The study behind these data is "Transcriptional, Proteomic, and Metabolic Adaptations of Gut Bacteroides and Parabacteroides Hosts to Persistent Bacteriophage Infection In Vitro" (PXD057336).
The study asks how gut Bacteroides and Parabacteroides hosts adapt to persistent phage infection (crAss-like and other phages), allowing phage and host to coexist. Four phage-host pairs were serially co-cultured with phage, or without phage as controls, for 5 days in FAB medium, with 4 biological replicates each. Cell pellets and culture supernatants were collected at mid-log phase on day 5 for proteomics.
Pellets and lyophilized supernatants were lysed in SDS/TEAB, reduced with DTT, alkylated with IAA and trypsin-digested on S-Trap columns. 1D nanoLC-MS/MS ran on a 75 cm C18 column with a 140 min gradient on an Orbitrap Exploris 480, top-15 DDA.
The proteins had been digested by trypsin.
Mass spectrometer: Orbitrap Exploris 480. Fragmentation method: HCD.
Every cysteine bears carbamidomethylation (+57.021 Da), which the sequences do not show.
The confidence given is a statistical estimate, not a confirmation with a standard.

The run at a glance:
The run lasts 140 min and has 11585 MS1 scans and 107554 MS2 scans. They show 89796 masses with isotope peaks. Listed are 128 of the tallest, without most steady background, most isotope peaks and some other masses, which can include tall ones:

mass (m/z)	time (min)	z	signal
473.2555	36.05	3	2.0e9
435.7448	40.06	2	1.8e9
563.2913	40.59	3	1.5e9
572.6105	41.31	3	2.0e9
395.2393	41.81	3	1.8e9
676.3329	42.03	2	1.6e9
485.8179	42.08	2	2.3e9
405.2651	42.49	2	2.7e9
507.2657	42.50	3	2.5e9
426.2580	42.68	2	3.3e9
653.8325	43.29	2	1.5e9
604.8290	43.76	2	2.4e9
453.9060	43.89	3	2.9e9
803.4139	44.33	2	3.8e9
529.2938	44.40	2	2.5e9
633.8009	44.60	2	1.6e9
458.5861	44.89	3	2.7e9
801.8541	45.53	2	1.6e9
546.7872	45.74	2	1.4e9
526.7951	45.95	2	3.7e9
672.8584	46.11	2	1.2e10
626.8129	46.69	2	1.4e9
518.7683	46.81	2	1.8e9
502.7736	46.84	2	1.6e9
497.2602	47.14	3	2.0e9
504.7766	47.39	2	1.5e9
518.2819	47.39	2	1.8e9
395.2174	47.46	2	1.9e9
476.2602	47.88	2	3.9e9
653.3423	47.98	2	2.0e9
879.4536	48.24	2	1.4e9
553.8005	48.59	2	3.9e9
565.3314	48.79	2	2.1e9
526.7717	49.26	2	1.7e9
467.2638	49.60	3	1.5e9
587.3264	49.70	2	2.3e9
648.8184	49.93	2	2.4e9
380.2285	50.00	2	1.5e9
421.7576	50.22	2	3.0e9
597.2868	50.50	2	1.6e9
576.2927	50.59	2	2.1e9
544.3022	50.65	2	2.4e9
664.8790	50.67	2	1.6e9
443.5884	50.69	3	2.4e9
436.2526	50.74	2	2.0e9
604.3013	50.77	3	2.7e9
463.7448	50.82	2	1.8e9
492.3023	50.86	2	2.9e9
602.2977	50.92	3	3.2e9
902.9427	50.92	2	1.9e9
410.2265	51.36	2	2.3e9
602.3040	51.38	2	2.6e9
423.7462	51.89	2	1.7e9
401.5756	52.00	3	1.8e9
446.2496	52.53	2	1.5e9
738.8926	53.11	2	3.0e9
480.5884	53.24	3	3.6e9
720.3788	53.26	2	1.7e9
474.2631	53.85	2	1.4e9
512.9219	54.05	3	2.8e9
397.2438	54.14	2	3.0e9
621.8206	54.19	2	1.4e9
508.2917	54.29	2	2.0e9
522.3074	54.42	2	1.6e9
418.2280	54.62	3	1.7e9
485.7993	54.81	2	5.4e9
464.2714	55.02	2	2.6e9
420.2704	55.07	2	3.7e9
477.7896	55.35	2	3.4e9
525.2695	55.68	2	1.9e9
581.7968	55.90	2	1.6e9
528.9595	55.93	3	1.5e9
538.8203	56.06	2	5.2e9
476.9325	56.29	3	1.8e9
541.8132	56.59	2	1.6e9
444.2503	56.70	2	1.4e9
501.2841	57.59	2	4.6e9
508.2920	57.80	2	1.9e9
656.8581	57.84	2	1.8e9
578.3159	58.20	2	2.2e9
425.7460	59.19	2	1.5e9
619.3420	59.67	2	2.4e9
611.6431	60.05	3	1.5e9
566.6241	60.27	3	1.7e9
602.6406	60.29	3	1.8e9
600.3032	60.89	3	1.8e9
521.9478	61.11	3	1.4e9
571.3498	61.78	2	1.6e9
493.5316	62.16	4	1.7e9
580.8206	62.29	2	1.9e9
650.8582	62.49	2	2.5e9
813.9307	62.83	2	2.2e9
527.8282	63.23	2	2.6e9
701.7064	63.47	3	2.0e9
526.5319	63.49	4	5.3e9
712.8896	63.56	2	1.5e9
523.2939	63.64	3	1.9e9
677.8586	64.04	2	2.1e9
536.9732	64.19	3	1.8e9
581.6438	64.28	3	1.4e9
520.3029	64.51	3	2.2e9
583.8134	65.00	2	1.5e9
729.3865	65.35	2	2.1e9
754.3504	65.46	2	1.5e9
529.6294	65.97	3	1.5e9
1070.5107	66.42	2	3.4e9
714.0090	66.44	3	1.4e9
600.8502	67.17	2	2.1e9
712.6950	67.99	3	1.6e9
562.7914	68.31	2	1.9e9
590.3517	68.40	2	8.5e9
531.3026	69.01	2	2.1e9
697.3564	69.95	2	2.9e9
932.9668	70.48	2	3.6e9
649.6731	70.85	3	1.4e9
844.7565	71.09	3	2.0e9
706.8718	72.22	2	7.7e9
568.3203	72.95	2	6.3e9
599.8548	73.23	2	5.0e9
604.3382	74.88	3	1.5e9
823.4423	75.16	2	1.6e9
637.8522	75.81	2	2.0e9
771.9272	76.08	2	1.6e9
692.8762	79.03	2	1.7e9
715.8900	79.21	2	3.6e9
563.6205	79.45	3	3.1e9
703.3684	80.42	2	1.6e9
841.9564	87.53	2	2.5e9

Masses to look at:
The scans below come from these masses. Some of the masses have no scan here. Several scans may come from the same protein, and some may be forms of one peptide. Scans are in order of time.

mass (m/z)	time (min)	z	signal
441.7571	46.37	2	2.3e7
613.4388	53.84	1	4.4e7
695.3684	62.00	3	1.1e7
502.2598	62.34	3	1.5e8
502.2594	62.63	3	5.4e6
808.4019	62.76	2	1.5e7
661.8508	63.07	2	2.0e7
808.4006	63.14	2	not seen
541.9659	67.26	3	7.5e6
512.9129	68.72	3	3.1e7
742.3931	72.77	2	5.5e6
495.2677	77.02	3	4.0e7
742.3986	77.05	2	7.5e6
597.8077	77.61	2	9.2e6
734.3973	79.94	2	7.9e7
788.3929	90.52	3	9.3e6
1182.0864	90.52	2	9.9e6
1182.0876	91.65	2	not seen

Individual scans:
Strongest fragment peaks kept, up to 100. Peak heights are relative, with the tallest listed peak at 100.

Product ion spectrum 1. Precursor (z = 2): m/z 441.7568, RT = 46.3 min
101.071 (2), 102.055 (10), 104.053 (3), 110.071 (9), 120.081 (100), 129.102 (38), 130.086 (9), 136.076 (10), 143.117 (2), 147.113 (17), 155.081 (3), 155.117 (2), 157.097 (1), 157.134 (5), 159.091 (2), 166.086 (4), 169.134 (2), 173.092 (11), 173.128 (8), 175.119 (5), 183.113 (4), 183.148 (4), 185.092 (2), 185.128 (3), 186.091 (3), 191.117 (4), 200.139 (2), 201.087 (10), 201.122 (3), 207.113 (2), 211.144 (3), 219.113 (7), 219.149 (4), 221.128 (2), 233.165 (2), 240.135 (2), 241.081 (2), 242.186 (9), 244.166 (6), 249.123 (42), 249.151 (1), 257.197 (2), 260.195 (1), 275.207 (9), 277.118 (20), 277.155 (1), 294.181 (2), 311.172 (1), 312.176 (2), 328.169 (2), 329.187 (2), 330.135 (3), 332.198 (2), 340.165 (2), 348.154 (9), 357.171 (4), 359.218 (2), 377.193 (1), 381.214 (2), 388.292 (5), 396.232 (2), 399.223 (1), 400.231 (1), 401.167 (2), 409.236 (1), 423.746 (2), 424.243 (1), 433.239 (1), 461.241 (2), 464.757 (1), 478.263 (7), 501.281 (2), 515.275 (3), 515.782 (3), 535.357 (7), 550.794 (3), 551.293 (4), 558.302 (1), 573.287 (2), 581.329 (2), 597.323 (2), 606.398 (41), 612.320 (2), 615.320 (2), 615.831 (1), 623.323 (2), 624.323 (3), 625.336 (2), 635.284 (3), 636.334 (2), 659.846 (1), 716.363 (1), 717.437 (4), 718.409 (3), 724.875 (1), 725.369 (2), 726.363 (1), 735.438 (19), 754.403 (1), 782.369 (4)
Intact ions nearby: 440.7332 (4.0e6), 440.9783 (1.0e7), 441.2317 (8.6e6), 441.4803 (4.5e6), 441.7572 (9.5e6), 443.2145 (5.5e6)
Ions assigned: y1 +K at 147.113, y2 +K at 275.207, y3 +L at 388.292, y4 +F at 535.357, y5 +A at 606.398, y6 +E at 735.438, b2 +FE at 277.118, b3 +A at 348.154, y1-H2O at 129.102, y1-NH3 at 130.086, y2-H2O at 257.197, y6-NH3 at 718.409, y6-H2O^2+ at 359.218, a2 at 249.123, int. EA-CO at 173.092, int. AF-CO at 191.117, int. EA at 201.087, int. AF at 219.113, int. LK at 242.186, int. AFL at 332.198, int. EAFL at 461.241, immonium E at 102.055, immonium F at 120.081
Possible sequences:
  FEAFLKK - confident

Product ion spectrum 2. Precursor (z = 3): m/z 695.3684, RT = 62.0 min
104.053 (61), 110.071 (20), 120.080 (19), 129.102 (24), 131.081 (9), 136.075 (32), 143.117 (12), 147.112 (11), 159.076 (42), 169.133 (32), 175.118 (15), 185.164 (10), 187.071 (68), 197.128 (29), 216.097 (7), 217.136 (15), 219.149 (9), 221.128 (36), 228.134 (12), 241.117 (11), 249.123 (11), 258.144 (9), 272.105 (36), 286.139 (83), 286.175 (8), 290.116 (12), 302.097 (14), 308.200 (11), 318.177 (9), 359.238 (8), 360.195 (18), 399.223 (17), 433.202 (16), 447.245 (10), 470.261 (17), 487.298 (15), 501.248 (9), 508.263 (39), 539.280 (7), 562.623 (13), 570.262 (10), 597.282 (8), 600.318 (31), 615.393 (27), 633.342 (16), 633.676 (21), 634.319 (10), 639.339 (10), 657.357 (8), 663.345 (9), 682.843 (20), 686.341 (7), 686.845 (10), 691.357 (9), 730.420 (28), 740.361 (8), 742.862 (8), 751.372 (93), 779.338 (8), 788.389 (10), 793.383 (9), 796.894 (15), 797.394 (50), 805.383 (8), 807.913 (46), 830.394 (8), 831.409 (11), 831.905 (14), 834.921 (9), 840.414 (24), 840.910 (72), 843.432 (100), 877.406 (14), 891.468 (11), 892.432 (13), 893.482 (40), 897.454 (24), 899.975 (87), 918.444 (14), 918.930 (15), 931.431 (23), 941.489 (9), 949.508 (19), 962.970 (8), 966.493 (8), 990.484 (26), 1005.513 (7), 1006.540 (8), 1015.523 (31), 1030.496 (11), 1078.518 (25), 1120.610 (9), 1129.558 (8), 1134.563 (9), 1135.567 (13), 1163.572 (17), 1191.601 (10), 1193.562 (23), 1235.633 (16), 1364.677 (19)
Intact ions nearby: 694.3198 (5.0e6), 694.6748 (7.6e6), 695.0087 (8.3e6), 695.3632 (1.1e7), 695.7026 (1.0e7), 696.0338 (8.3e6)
Ions assigned: y1 +R at 175.118, y3 +IA at 359.238, y4 +Q at 487.298, y5 +K at 615.393, y5^2+ at 308.200, y6 +D at 730.420, y7 +Y at 893.482, y7^2+ at 447.245, y9 +NI at 1120.610, y10 +D at 1235.633, y11 +E at 1364.677, y11^2+ at 682.843, y12^2+ +H at 751.372, y13^2+ +L at 807.913, y14^2+ +A at 843.432, y15^2+ +I at 899.975, y15^3+ at 600.318, y16^2+ +V at 949.508, y16^3+ at 633.342, b2 +DA at 187.071, b3 +V at 286.139, b4 +I at 399.223, b5 +A at 470.261, b10 at 1078.518, b11 +I at 1191.601, y12-NH3^2+ at 742.862, y14-NH3^2+ at 834.921, y15-NH3^2+ at 891.468, a2 at 159.076, a3 at 258.144, int. NI at 228.134, immonium H at 110.071, immonium Y at 136.075, y16^3+ iso1 at 633.676
Possible sequences:
  DAVIALHEDNIYDKQIAR - probable
Likely co-fragmented peptide: DGEVLDQPENFK/2 at m/z 695.82, with y1 at 147.112, b3 at 302.097, y5 at 634.319, y7 at 877.406, y8 at 990.484

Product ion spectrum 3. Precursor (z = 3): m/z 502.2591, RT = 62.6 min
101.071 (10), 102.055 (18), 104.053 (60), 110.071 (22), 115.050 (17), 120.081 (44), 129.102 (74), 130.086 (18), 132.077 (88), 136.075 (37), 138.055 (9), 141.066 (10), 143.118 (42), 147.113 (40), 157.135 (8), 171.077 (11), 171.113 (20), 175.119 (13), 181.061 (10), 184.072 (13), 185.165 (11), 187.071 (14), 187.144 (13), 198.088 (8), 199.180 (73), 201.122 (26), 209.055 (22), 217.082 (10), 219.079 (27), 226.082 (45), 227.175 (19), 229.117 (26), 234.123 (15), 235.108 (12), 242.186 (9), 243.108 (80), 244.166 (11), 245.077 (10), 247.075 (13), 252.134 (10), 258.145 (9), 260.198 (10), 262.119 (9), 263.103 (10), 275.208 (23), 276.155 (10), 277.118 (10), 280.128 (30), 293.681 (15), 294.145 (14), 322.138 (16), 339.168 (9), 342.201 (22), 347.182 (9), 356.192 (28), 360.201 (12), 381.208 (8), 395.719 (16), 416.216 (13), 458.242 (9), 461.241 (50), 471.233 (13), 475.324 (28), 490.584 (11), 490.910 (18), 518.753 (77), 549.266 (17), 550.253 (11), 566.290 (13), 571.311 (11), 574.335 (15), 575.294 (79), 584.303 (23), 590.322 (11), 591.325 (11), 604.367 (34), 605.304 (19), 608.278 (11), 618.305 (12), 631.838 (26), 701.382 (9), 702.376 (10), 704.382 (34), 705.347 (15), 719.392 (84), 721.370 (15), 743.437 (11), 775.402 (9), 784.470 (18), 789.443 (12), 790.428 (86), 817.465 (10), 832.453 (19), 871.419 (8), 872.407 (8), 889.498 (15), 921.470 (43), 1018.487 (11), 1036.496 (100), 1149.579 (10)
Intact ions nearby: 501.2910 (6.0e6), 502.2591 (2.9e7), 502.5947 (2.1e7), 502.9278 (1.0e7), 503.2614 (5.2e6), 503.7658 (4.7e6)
Ions assigned: y1 +K at 147.113, y2 +K at 275.208, y4 +SL at 475.324, y5 +E at 604.367, y6 +D at 719.392, y6^2+ at 360.201, y7 +A at 790.428, y7^2+ at 395.719, y8 +M at 921.470, y8^2+ at 461.241, y9 +D at 1036.496, y9^2+ at 518.753, y10 +I at 1149.579, y10^2+ at 575.294, y11^2+ +L at 631.838, b2 +NQ at 243.108, b3 +L at 356.192, b5 +ID at 584.303, y1-H2O at 129.102, y1-NH3 at 130.086, y5-H2O^2+ at 293.681, y6-H2O at 701.382, y9-H2O at 1018.487, b2-NH3 at 226.082, b3-NH3 at 339.168, b5-H2O at 566.290, int. AD at 187.071, int. LI-CO at 199.180, int. SL at 201.122, int. ES at 217.082, int. DM-CO at 219.079, int. LI at 227.175, int. ID at 229.117, int. LK at 242.186, int. DE at 245.077, int. DM at 247.075, int. LID at 342.201, immonium Q at 101.071, immonium E at 102.055, immonium M at 104.053
Possible sequences:
  NQLIDMADESLKK - confident

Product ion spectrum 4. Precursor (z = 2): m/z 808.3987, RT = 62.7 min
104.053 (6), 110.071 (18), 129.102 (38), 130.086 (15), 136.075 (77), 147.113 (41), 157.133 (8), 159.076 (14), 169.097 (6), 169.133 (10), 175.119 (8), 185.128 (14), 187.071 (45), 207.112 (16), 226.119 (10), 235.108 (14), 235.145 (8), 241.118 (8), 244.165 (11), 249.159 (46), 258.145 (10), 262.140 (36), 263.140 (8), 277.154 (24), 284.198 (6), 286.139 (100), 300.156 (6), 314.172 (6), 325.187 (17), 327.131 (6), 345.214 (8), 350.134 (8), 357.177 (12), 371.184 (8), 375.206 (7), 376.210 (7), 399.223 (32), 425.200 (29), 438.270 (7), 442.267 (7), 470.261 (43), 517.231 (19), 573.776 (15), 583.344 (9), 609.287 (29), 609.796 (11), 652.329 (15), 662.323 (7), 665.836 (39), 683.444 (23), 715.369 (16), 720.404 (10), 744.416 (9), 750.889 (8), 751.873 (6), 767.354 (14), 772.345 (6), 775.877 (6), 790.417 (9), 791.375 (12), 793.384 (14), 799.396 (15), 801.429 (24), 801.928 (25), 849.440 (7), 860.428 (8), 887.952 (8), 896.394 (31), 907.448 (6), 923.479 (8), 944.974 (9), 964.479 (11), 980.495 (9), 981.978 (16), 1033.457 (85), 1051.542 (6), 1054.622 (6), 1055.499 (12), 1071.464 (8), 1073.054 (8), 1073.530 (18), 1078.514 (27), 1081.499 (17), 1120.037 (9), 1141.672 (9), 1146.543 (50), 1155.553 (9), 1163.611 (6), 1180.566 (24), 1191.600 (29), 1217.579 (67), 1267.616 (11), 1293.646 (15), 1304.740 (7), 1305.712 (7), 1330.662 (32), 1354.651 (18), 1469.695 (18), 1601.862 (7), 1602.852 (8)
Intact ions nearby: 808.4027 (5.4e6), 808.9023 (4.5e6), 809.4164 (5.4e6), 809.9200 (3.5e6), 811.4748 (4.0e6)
Against scan 2, this peptide measures about 468.30 Da lighter. The peaks in common include scan 2's b2, b3, b4, b5, b10 and b11. Moved by the same mass, divided by the ion's charge: that scan's y11 to 896.394 (y7 here), y12^2+ to 517.231 (y8^2+ here), y13^2+ to 573.776 (y9^2+ here), y14^2+ to 609.287 (y10^2+ here), y15^2+ to 665.836 (y11^2+ here).
Ions assigned: y1 +K at 147.113, y2 +D at 262.140, y3 +Y at 425.200, y5 +NI at 652.329, y6 +D at 767.354, y7 +E at 896.394, y8 +H at 1033.457, y8^2+ at 517.231, y9 +L at 1146.543, y9^2+ at 573.776, y10 +A at 1217.579, y10^2+ at 609.287, y11 +I at 1330.662, y11^2+ at 665.836, y12^2+ +V at 715.369, y13^2+ +A at 750.889, b2 +DA at 187.071, b3 +V at 286.139, b4 +I at 399.223, b5 +A at 470.261, b6 +L at 583.344, b7 +H at 720.404, b8 +E at 849.440, b9 +D at 964.479, b10 +N at 1078.514, b11 +I at 1191.600, b12 +Y at 1354.651, b13 +D at 1469.695, y1-H2O at 129.102, y1-NH3 at 130.086, a2 at 159.076, a3 at 258.145, a5 at 442.267, a11 at 1163.611, precursor-H2O^2+ at 799.396, int. IA-CO at 157.133, int. IA at 185.128, int. IY-CO at 249.159, int. IY at 277.154, int. AVI at 284.198, immonium H at 110.071, immonium Y at 136.075
Possible sequences:
  DAVIALHEDNIYDK - confident

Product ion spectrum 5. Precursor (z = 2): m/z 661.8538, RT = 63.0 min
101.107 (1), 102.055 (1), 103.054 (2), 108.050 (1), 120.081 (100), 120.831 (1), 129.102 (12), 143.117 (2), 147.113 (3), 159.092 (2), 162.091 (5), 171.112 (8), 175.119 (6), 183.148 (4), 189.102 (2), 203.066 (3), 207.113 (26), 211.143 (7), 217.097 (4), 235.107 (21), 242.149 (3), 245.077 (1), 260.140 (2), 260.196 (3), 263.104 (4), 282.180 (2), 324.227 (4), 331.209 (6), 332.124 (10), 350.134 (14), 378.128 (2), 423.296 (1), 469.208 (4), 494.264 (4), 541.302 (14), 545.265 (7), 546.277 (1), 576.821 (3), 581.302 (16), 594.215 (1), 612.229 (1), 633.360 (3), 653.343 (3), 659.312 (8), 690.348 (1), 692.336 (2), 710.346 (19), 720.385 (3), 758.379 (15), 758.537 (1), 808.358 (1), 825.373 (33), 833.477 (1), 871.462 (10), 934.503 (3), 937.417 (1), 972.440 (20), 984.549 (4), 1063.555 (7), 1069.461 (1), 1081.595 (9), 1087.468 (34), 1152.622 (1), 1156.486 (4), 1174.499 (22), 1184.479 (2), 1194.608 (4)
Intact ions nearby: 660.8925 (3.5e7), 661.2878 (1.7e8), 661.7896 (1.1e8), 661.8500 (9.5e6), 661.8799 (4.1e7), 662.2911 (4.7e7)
Ions assigned: y1 +K at 147.113, y2 +L at 260.196, y5 +PFE at 633.360, y6 +S at 720.385, y7 +I at 833.477, y9 +ET at 1063.555, y10 +M at 1194.608, b2 +KM at 260.140, b6 at 690.348, y1-H2O at 129.102, a1 at 101.107, precursor-NH3^2+ at 653.343, immonium E at 102.055, immonium F at 120.081
Possible sequences:
  KMETISPFELK - confident
Likely co-fragmented peptide: FSDFDESYGVR/2 at m/z 661.29, with y1 at 175.119, b2 at 235.107, y3 at 331.209, b3 at 350.134, y5 at 581.302, b5 at 612.229, y6 at 710.346, y7 at 825.373, y8 at 972.440, y9 at 1087.468, y10 at 1174.499

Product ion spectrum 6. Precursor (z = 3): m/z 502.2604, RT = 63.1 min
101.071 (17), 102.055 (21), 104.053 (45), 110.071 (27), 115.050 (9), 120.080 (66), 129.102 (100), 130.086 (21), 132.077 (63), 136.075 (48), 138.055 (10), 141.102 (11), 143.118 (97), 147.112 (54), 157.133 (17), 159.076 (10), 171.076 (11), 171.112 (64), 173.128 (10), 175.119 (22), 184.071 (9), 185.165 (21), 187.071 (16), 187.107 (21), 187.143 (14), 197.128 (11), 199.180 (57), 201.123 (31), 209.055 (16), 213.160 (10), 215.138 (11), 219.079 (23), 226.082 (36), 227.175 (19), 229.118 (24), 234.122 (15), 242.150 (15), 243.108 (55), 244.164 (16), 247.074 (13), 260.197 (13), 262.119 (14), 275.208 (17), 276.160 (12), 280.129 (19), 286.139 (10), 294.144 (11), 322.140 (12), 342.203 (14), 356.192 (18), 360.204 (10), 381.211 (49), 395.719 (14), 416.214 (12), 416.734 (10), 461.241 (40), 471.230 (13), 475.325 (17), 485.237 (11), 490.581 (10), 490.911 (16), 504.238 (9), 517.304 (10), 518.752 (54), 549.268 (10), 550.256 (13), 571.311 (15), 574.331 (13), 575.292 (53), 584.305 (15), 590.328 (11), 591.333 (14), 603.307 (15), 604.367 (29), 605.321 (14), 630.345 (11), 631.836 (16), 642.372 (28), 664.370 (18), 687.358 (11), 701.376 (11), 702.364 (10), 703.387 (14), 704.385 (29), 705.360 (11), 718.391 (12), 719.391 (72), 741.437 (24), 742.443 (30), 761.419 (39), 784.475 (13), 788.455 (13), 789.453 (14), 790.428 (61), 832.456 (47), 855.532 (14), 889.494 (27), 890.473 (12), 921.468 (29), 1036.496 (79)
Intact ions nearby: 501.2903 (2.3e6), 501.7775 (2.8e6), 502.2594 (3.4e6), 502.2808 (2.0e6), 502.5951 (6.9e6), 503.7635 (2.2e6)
Same precursor as scan 3 and at about the same time. Shared peaks include scan 3's y7, y7^2+, y8, y8^2+, y9, y9^2+, y10^2+ and y11^2+.
Ions assigned: y1 +K at 147.112, y2 +K at 275.208, y4 +SL at 475.325, y5 +E at 604.367, y6 +D at 719.391, y6^2+ at 360.204, y7 +A at 790.428, y7^2+ at 395.719, y8 +M at 921.468, y8^2+ at 461.241, y9 +D at 1036.496, y9^2+ at 518.752, y10^2+ +I at 575.292, y11^2+ +L at 631.836, b2 +NQ at 243.108, b3 +L at 356.192, b5 +ID at 584.305, y1-H2O at 129.102, y1-NH3 at 130.086, y6-H2O at 701.376, y6-NH3 at 702.364, y12-NH3^2+ at 687.358, b2-NH3 at 226.082, int. LID at 342.203, immonium Q at 101.071, immonium E at 102.055, immonium M at 104.053
Possible sequences:
  NQLIDMADESLKK - confident

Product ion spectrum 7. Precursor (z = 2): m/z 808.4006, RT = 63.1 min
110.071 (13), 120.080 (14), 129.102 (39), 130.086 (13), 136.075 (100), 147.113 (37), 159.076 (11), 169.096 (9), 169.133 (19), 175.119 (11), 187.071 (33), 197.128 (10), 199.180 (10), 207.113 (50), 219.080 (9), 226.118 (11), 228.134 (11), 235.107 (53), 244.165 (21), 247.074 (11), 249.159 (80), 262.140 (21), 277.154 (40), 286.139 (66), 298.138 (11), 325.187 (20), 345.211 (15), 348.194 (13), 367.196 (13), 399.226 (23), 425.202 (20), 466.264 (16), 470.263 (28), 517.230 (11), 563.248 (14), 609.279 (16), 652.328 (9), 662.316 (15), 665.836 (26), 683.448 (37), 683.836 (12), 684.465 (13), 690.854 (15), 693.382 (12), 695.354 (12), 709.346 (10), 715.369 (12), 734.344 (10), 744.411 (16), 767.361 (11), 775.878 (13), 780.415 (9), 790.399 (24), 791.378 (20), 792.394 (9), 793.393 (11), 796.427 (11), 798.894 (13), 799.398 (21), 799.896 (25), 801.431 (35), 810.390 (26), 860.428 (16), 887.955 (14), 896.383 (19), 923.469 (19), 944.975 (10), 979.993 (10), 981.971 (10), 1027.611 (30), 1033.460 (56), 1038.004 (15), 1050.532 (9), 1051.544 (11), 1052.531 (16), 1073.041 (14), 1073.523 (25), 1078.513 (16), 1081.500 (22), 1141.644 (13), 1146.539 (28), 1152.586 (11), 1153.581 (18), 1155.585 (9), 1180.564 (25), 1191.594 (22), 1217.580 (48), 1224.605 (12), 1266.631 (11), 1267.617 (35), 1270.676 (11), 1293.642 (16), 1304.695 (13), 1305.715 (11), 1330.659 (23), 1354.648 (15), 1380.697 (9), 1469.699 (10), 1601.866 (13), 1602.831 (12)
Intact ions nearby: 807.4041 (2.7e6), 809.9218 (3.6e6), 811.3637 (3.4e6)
The same precursor as scan 4 and at about the same time. Recurring here: that scan's y7, y8, y8^2+, y9, y10, y11, y11^2+ and y12^2+.
Ions assigned: y1 +K at 147.113, y2 +D at 262.140, y3 +Y at 425.202, y5 +NI at 652.328, y6 +D at 767.361, y7 +E at 896.383, y8 +H at 1033.460, y8^2+ at 517.230, y9 +L at 1146.539, y10 +A at 1217.580, y11 +I at 1330.659, y11^2+ at 665.836, y12^2+ +V at 715.369, b2 +DA at 187.071, b3 +V at 286.139, b4 +I at 399.226, b5 +A at 470.263, b10 at 1078.513, b11 +I at 1191.594, b12 +Y at 1354.648, b13 +D at 1469.699, y1-H2O at 129.102, y1-NH3 at 130.086, a2 at 159.076, precursor-H2O^2+ at 799.398, precursor-NH3^2+ at 799.896, immonium H at 110.071, immonium Y at 136.075
Possible sequences:
  DAVIALHEDNIYDK - confident

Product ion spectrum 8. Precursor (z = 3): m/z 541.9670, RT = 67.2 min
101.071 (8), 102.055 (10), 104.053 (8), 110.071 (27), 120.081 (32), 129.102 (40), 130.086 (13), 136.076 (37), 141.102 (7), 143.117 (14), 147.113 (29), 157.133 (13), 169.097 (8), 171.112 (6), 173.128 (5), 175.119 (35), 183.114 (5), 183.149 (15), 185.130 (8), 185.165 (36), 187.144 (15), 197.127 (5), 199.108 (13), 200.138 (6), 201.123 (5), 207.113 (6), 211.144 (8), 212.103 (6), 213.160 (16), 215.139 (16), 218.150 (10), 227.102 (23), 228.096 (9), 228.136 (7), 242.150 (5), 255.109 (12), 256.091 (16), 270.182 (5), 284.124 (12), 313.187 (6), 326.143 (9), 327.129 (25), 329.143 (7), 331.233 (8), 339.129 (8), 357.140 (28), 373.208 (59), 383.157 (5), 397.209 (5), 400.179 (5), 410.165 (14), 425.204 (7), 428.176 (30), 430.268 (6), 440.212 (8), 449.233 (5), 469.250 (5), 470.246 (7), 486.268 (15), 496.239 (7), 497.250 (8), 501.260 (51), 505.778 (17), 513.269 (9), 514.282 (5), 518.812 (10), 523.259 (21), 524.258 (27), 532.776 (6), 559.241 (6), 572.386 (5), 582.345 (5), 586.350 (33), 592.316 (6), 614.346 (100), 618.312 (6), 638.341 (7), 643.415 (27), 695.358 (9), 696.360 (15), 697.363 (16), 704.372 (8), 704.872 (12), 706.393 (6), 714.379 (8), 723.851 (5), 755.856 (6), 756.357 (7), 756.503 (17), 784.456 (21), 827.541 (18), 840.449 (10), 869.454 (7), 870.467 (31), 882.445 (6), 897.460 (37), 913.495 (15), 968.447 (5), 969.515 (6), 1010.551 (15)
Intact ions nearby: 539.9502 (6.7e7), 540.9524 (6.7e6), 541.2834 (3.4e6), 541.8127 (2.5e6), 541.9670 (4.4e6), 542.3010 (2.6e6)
Ions assigned: y1 +K at 147.113, y3 +PE at 373.208, y8 at 784.456, y9 +E at 913.495, b4 at 501.260, b5 +L at 614.346, b7 +PE at 840.449, b8 +G at 897.460, b8^2+ at 449.233, b9 +I at 1010.551, b9^2+ at 505.778, y1-H2O at 129.102, y1-NH3 at 130.086, b2-NH3^2+ at 120.081, b10-NH3^2+ at 532.776, a5 at 586.350, int. GIA at 242.150, int. PEG at 284.124, int. LPEG at 397.209, immonium E at 102.055, immonium M at 104.053
Possible sequences:
  RVMNLPEGIAGIPEK - confident

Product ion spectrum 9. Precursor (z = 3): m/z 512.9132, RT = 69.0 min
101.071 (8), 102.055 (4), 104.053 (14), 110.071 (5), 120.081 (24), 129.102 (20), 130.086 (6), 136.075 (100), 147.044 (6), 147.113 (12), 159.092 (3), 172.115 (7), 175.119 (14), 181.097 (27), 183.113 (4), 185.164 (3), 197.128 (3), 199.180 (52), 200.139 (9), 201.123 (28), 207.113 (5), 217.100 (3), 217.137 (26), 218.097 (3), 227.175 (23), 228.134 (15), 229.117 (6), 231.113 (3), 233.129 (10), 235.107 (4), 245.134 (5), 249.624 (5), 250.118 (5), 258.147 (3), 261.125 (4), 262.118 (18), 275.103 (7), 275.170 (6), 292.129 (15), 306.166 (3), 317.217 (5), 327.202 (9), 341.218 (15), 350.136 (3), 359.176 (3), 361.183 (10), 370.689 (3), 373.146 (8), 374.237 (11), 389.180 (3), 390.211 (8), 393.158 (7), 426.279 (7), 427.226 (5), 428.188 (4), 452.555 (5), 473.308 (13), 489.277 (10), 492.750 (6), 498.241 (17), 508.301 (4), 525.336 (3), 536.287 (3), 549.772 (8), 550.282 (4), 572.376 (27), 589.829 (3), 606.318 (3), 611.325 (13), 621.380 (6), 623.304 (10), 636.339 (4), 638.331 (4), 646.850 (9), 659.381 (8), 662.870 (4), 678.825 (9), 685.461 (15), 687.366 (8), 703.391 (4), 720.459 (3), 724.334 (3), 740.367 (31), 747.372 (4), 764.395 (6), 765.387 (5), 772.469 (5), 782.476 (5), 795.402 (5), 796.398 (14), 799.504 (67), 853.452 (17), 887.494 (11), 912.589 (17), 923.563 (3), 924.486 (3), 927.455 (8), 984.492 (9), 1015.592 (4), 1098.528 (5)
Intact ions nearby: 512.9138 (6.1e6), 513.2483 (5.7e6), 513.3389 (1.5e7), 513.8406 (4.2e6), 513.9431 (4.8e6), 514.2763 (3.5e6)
Ions assigned: y1 +R at 175.119, y3 +AD at 361.183, y3^2+ at 181.097, y4 +H at 498.241, y4^2+ at 249.624, y5 +L at 611.325, y5^2+ at 306.166, y6 +E at 740.367, y6^2+ at 370.689, y7 +I at 853.452, y7^2+ at 427.226, y8 +M at 984.492, y8^2+ at 492.750, y9 +N at 1098.528, y9^2+ at 549.772, y10^2+ +F at 623.304, b2 +YQ at 292.129, y11-NH3^2+ at 678.825, b2-NH3 at 275.103, int. NMI at 359.176, int. FNM at 393.158, immonium Q at 101.071, immonium E at 102.055, immonium M at 104.053, immonium H at 110.071, immonium F at 120.081, immonium Y at 136.075
Possible sequences:
  YQFNMIELHADR - confident
Likely co-fragmented peptide: ILNIVVVQK/2 at m/z 513.34, with y1 at 147.113, b2 at 227.175, y2 at 275.170, b3 at 341.218, y3 at 374.237, y4 at 473.308, y5 at 572.376, y6 at 685.461, y7 at 799.504, y8 at 912.589

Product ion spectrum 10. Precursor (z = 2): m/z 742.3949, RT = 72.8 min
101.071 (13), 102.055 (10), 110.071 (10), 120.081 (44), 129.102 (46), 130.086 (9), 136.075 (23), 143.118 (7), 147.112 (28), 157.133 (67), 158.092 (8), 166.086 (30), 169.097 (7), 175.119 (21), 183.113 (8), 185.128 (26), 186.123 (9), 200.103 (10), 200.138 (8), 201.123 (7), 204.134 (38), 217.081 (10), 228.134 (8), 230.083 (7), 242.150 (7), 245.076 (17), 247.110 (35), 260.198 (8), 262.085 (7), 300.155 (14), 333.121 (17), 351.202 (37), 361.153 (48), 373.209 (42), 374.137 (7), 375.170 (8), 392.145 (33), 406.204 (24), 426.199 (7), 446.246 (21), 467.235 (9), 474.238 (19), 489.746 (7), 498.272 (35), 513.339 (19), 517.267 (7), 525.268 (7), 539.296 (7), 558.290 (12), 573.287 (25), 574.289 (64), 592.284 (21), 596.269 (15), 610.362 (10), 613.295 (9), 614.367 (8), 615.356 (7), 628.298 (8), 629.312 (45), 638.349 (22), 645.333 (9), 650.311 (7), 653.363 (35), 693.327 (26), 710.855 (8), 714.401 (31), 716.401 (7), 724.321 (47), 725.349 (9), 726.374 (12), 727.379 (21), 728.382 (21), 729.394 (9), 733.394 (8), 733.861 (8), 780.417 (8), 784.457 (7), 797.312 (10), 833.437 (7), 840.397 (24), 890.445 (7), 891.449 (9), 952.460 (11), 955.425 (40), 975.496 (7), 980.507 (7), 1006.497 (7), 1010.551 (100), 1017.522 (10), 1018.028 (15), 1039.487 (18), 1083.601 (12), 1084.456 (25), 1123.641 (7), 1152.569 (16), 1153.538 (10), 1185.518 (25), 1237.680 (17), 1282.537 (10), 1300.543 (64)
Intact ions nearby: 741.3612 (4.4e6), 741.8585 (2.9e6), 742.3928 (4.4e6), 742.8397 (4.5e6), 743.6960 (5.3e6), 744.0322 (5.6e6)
Relative to scan 8, the neutral mass is about 140.10 Da lighter. Recurring here: scan 8's y1, y3 and y8. Moved by the same mass: that scan's b4 to 361.153 (b3 here), b5 to 474.238 (b4 here).
Ions assigned: y1 +K at 147.112, y3 +PE at 373.209, y8 at 784.457, y10 +PE at 1010.551, y11 +L at 1123.641, y12 +N at 1237.680, b2 +VM[+15.9949] at 247.110, b3 +N at 361.153, b4 +L at 474.238, y1-H2O at 129.102, y1-NH3 at 130.086, b2-CH4SO at 183.113, a4 at 446.246, precursor-H2O^2+ at 733.394, immonium E at 102.055
Possible sequences:
  VM[+15.9949]NLPEGIAGIPEK - probable
Likely co-fragmented peptide: AIDTEDFTWGSSR/2 at m/z 742.84, with y1 at 175.119, b2 at 185.128, b3 at 300.155, y4 at 406.204, y5 at 592.284, y6 at 693.327, y7 at 840.397, y8 at 955.425, y10 at 1185.518, y11 at 1300.543

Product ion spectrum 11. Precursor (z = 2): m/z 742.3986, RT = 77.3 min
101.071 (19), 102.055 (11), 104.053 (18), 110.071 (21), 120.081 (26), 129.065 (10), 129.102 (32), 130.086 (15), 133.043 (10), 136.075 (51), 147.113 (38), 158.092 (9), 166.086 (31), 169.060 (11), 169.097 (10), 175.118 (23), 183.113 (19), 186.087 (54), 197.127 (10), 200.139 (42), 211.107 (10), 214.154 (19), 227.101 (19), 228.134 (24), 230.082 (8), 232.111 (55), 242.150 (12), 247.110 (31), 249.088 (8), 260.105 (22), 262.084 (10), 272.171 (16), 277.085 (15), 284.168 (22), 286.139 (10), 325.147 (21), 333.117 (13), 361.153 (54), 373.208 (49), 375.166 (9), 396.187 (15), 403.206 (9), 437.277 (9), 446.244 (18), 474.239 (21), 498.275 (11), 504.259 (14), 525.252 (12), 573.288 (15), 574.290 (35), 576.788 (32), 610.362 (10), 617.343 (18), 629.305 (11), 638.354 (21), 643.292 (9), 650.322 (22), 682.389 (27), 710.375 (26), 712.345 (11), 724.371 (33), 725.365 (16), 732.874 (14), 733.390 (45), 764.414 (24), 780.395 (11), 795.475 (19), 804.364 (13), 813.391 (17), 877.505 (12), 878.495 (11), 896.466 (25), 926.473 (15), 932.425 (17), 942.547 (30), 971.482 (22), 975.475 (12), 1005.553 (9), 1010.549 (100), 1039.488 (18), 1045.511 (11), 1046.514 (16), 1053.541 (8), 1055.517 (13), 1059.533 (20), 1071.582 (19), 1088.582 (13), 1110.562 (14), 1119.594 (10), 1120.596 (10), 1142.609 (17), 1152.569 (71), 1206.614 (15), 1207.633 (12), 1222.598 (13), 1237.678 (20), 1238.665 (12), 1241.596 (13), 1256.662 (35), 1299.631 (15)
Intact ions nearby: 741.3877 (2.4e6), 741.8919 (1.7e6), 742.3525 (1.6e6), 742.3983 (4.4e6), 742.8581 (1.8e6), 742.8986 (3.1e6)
Ions assigned: y1 +K at 147.113, y2 +H at 284.168, y6 at 682.389, y7 +L at 795.475, y8 +F at 942.547, y9 +E at 1071.582, y10 +A at 1142.609, y11 +N at 1256.662, b2 +QV at 228.134, y1-H2O at 129.102, y1-NH3 at 130.086, y11-H2O at 1238.665, b2-NH3 at 211.107, b3-NH3 at 325.147, b4-NH3 at 396.187, a1 at 101.071, a2 at 200.139, precursor-H2O^2+ at 733.390, int. LGD at 286.139, immonium E at 102.055, immonium H at 110.071, immonium F at 120.081
Possible sequences:
  QVNAEFLGDLIHK - probable

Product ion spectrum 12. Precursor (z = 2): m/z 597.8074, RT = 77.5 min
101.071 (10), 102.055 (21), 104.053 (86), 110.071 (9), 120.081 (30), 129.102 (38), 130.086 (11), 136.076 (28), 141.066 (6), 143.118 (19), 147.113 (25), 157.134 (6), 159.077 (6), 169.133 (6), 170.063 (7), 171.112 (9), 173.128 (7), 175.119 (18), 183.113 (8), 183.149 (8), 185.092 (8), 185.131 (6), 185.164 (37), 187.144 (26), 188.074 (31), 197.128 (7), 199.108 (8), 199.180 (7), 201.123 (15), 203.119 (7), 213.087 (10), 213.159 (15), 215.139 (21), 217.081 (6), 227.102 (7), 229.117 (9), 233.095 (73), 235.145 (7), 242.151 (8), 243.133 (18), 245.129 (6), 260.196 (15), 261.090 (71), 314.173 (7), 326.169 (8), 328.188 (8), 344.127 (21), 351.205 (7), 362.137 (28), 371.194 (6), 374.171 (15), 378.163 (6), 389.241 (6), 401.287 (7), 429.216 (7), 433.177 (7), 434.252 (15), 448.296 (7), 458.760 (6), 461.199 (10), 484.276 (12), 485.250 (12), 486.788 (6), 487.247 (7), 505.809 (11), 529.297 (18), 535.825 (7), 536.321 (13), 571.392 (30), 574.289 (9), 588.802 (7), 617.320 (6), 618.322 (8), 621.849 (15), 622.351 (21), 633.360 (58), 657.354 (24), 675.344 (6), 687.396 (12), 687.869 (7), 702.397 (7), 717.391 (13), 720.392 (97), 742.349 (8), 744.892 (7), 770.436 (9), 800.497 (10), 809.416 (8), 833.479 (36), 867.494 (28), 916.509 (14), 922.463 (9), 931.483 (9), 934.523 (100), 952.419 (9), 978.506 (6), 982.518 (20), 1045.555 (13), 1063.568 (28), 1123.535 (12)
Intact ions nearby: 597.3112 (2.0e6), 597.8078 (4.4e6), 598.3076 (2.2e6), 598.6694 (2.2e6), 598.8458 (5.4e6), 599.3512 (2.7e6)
Against scan 5, the neutral mass is about 128.09 Da lighter. Shared peaks include scan 5's y1, y2, y5, y6, y7 and y9.
Ions assigned: y1 +K at 147.113, y2 +L at 260.196, y3 +E at 389.241, y5 +PF at 633.360, y6 +S at 720.392, y7 +I at 833.479, y8 +T at 934.523, y9 +E at 1063.568, b2 +ME at 261.090, b3 +T at 362.137, y1-H2O at 129.102, y1-NH3 at 130.086, y8-H2O at 916.509, y8-H2O^2+ at 458.760, y9-H2O at 1045.555, b3-H2O at 344.127, a2 at 233.095, precursor-H2O^2+ at 588.802, int. IS-CO at 173.128, int. IS-H2O at 183.113, int. SP at 185.092, int. TI-CO at 187.144, int. TI-H2O at 197.128, int. IS at 201.123, int. TI at 215.139, int. EL at 243.133, int. PF at 245.129, int. PFE at 374.171, int. SPFE at 461.199, immonium E at 102.055, immonium M at 104.053, immonium F at 120.081
Possible sequences:
  METISPFELK - confident

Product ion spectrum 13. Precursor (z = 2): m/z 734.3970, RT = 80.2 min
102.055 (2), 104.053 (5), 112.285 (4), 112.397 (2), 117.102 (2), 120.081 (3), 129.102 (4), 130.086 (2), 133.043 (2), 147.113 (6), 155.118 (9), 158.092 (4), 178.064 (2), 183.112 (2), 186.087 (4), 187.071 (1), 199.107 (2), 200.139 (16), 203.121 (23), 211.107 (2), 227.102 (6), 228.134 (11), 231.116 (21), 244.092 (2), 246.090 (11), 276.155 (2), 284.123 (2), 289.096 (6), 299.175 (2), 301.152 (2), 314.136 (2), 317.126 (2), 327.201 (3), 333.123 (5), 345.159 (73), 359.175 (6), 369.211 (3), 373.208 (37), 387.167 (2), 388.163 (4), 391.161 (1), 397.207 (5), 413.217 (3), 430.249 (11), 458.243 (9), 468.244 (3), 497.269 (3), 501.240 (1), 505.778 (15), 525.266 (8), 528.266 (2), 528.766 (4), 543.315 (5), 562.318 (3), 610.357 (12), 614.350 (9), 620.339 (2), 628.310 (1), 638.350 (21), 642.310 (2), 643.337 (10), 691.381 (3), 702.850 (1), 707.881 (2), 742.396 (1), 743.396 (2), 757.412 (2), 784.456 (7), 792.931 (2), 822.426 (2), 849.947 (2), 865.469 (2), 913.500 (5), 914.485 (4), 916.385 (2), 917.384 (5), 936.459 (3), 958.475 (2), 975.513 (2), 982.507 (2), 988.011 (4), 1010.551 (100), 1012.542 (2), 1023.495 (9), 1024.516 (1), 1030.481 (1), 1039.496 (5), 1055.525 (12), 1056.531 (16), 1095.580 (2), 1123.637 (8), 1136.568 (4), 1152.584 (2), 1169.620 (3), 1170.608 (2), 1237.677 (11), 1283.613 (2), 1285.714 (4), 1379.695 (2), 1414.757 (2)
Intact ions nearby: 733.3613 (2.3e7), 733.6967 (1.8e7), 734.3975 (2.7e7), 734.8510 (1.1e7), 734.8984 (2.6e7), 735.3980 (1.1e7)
Compared with scan 10, the neutral mass is about 16.00 Da lighter. The peaks in common include that scan's y1, y3, y8, y10, y11 and y12. Shifted by that mass: that scan's b2 to 231.116, b3 to 345.159, b4 to 458.243.
Ions assigned: y1 +K at 147.113, y2 +E at 276.155, y3 +P at 373.208, y5 +GI at 543.315, y6 +A at 614.350, y8 +GI at 784.456, y9 +E at 913.500, y10 +P at 1010.551, y10^2+ at 505.778, y11 +L at 1123.637, y11^2+ at 562.318, y12 +N at 1237.677, b2 +VM at 231.116, b3 +N at 345.159, b4 +L at 458.243, b10 at 982.507, b11 +I at 1095.580, y1-H2O at 129.102, y1-NH3 at 130.086, y10-NH3^2+ at 497.269, a2 at 203.121, a4 at 430.249, int. EG at 187.071, int. PE-CO at 199.107, int. NL-CO at 200.139, int. PE at 227.102, int. NL at 228.134, int. MN at 246.090, int. PEG at 284.123, int. MNL at 359.175, int. LPEG at 397.207, int. PEGIA at 468.244, int. PEGIAG at 525.266, immonium E at 102.055, immonium M at 104.053
Possible sequences:
  VMNLPEGIAGIPEK - confident
Likely co-fragmented peptide: NAM[+15.9949]LSNMACSLIK/2 at m/z 734.85, with b2 at 186.087, b3 at 333.123, y5 at 620.339, y6 at 691.381, y7 at 822.426, y8 at 936.459, y9 at 1023.495, y11 at 1283.613

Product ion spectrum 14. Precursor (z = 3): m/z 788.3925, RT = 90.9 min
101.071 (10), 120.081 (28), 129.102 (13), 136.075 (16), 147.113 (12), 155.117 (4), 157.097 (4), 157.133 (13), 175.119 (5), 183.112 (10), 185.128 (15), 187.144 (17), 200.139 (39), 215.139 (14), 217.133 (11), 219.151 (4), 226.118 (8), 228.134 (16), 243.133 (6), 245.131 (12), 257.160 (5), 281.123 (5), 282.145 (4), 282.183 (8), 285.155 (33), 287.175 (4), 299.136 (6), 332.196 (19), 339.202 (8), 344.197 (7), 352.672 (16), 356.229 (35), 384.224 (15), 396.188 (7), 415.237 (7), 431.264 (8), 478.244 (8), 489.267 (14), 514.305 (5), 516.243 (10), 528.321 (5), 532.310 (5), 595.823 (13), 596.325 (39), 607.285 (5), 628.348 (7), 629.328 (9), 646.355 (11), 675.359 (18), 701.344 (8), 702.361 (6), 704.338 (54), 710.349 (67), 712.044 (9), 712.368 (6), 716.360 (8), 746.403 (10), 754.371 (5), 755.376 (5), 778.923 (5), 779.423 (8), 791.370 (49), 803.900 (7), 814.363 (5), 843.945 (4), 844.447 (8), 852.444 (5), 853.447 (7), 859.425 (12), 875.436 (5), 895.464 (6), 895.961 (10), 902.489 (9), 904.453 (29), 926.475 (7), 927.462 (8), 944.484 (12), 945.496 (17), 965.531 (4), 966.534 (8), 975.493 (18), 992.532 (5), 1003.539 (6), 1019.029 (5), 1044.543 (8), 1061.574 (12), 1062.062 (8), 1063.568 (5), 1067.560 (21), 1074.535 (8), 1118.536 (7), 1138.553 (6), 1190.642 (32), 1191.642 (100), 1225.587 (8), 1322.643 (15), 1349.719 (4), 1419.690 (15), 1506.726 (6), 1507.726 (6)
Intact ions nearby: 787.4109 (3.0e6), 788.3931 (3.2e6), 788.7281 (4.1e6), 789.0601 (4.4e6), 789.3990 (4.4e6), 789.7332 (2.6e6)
Ions assigned: y1 +R at 175.119, y4 +TMA at 478.244, y5 +E at 607.285, y6 +P at 704.338, y6^2+ at 352.672, y7 +S at 791.370, y7^2+ at 396.188, y8 +L at 904.453, y9 +A at 975.493, y10 +Y at 1138.553, y11 +S at 1225.587, y12 +P at 1322.643, y13 +P at 1419.690, y13^2+ at 710.349, b2 +AL at 185.128, b3 +F at 332.196, b4 +V at 431.264, b5 +T at 532.310, b6 +N at 646.355, b9 +PSN at 944.484, y13-H2O^2+ at 701.344, b5-H2O at 514.305, b6-H2O at 628.348, b6-NH3 at 629.328, b9-H2O at 926.475, b9-NH3 at 927.462, a2 at 157.133, int. NPS-H2O at 281.123, int. PPS at 282.145, int. NPS at 299.136, int. PPSYA at 516.243, immonium F at 120.081, immonium Y at 136.075
Possible sequences:
  ALFVTNPSNPPSYALSPETMAR - confident

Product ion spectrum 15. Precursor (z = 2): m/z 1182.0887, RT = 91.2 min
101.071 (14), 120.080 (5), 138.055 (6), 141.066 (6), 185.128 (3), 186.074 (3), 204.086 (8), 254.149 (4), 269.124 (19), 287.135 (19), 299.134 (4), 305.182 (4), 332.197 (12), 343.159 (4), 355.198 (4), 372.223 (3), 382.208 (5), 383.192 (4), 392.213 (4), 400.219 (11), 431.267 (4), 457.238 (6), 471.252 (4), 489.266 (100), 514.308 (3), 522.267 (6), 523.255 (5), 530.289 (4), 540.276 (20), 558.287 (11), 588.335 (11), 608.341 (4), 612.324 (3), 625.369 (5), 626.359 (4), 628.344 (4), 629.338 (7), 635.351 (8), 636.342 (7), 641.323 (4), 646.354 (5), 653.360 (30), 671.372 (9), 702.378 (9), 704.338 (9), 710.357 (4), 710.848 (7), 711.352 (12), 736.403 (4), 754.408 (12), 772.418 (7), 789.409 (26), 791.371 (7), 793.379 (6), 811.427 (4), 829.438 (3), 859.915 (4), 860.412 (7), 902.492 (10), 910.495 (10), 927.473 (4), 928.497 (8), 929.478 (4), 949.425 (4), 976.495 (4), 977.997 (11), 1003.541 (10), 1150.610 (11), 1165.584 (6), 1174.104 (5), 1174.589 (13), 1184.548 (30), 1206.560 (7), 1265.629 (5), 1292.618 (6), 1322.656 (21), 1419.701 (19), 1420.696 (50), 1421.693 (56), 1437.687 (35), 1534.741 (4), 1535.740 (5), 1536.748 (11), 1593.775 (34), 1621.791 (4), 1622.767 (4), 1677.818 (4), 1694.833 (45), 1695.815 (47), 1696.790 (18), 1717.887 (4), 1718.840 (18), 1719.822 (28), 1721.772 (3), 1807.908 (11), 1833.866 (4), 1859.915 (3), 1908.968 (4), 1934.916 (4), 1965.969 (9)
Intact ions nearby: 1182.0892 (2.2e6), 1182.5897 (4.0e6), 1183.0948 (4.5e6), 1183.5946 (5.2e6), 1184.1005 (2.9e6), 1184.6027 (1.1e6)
The same neutral mass as scan 14, at another charge and at about the same time. Shared peaks include that scan's b2, b3, b4, b6, y6, y7, y13 and y13^2+.
Ions assigned: y6 at 704.338, y7 +S at 791.371, y13 at 1419.701, y13^2+ at 710.357, b2 +AL at 185.128, b3 +F at 332.197, b4 +V at 431.267, b6 +TN at 646.354, b6-H2O at 628.344, immonium F at 120.080
Possible sequences:
  ALFVTNPSNPPSYALSPETMAR - probable

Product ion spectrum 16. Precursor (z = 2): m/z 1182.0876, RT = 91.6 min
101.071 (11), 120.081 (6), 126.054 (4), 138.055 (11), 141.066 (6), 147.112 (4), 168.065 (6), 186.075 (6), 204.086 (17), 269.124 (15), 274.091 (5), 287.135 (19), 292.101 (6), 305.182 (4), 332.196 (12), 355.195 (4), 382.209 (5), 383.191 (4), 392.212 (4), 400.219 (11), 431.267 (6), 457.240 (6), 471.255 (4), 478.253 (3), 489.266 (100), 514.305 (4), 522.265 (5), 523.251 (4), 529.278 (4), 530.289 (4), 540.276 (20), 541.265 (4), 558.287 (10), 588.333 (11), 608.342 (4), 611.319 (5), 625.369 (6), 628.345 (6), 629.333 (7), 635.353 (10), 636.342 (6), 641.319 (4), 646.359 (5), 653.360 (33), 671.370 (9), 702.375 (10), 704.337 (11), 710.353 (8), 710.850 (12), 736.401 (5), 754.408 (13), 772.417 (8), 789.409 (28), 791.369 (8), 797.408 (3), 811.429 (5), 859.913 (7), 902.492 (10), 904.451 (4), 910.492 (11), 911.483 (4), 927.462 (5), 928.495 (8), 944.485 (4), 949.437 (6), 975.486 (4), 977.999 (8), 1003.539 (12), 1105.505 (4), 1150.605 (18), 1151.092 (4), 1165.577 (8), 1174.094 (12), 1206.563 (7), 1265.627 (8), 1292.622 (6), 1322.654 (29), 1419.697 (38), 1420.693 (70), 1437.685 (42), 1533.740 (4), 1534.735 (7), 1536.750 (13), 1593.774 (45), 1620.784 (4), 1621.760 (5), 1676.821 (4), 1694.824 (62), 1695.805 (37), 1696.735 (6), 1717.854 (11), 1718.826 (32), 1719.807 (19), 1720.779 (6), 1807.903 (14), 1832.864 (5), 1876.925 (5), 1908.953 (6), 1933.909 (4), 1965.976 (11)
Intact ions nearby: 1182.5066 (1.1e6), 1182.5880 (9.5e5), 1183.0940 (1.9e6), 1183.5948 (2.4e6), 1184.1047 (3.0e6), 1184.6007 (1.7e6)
Same precursor as scan 15 and at about the same time. Shared peaks include that scan's b3, b4, b6, y6, y7, y13 and y13^2+.
Ions assigned: y4 at 478.253, y6 +PE at 704.337, y7 +S at 791.369, y8 +L at 904.451, y9 +A at 975.486, y12 +PSY at 1322.654, y13 +P at 1419.697, y13^2+ at 710.353, y14 +N at 1533.740, y15 +S at 1620.784, y16 +P at 1717.854, b3 +ALF at 332.196, b4 +V at 431.267, b6 +TN at 646.359, b9 +PSN at 944.485, b5-H2O at 514.305, b6-H2O at 628.345, b6-NH3 at 629.333, b9-NH3 at 927.462, immonium F at 120.081, y13^2+ iso1 at 710.850, y14 iso1 at 1534.735
Possible sequences:
  ALFVTNPSNPPSYALSPETMAR - confident

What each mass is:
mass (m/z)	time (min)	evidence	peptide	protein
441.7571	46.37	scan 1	FEAFLKK	aspD
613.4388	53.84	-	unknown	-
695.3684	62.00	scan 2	DAVIALHEDNIYDKQIAR	aspD
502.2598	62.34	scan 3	NQLIDMADESLKK	aspD
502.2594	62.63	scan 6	NQLIDMADESLKK	aspD
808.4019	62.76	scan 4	DAVIALHEDNIYDK	aspD
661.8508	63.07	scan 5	KMETISPFELK	aspD
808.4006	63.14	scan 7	DAVIALHEDNIYDK	aspD
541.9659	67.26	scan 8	RVMNLPEGIAGIPEK	aspD
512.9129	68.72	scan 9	YQFNMIELHADR	aspD
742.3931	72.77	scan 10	VM[+15.9949]NLPEGIAGIPEK	aspD
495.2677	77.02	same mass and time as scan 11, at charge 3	QVNAEFLGDLIHK	argB
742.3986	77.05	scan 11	QVNAEFLGDLIHK	argB
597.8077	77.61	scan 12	METISPFELK	aspD
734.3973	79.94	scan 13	VMNLPEGIAGIPEK	aspD
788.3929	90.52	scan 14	ALFVTNPSNPPSYALSPETMAR	aspD
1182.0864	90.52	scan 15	ALFVTNPSNPPSYALSPETMAR	aspD
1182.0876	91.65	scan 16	ALFVTNPSNPPSYALSPETMAR	aspD

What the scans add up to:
- Scans 1, 2, 3, 4, 5, 6, 7, 8, 9, 10, 12, 13, 14, 15 and 16: 10 peptides of Aspartate 4-decarboxylase (aspD, A0A412P405, Bacteroides intestinalis). These scans cover residues 9-32, 69-83, 90-96, 219-230, 256-277 and 332-349 of its 540 residues.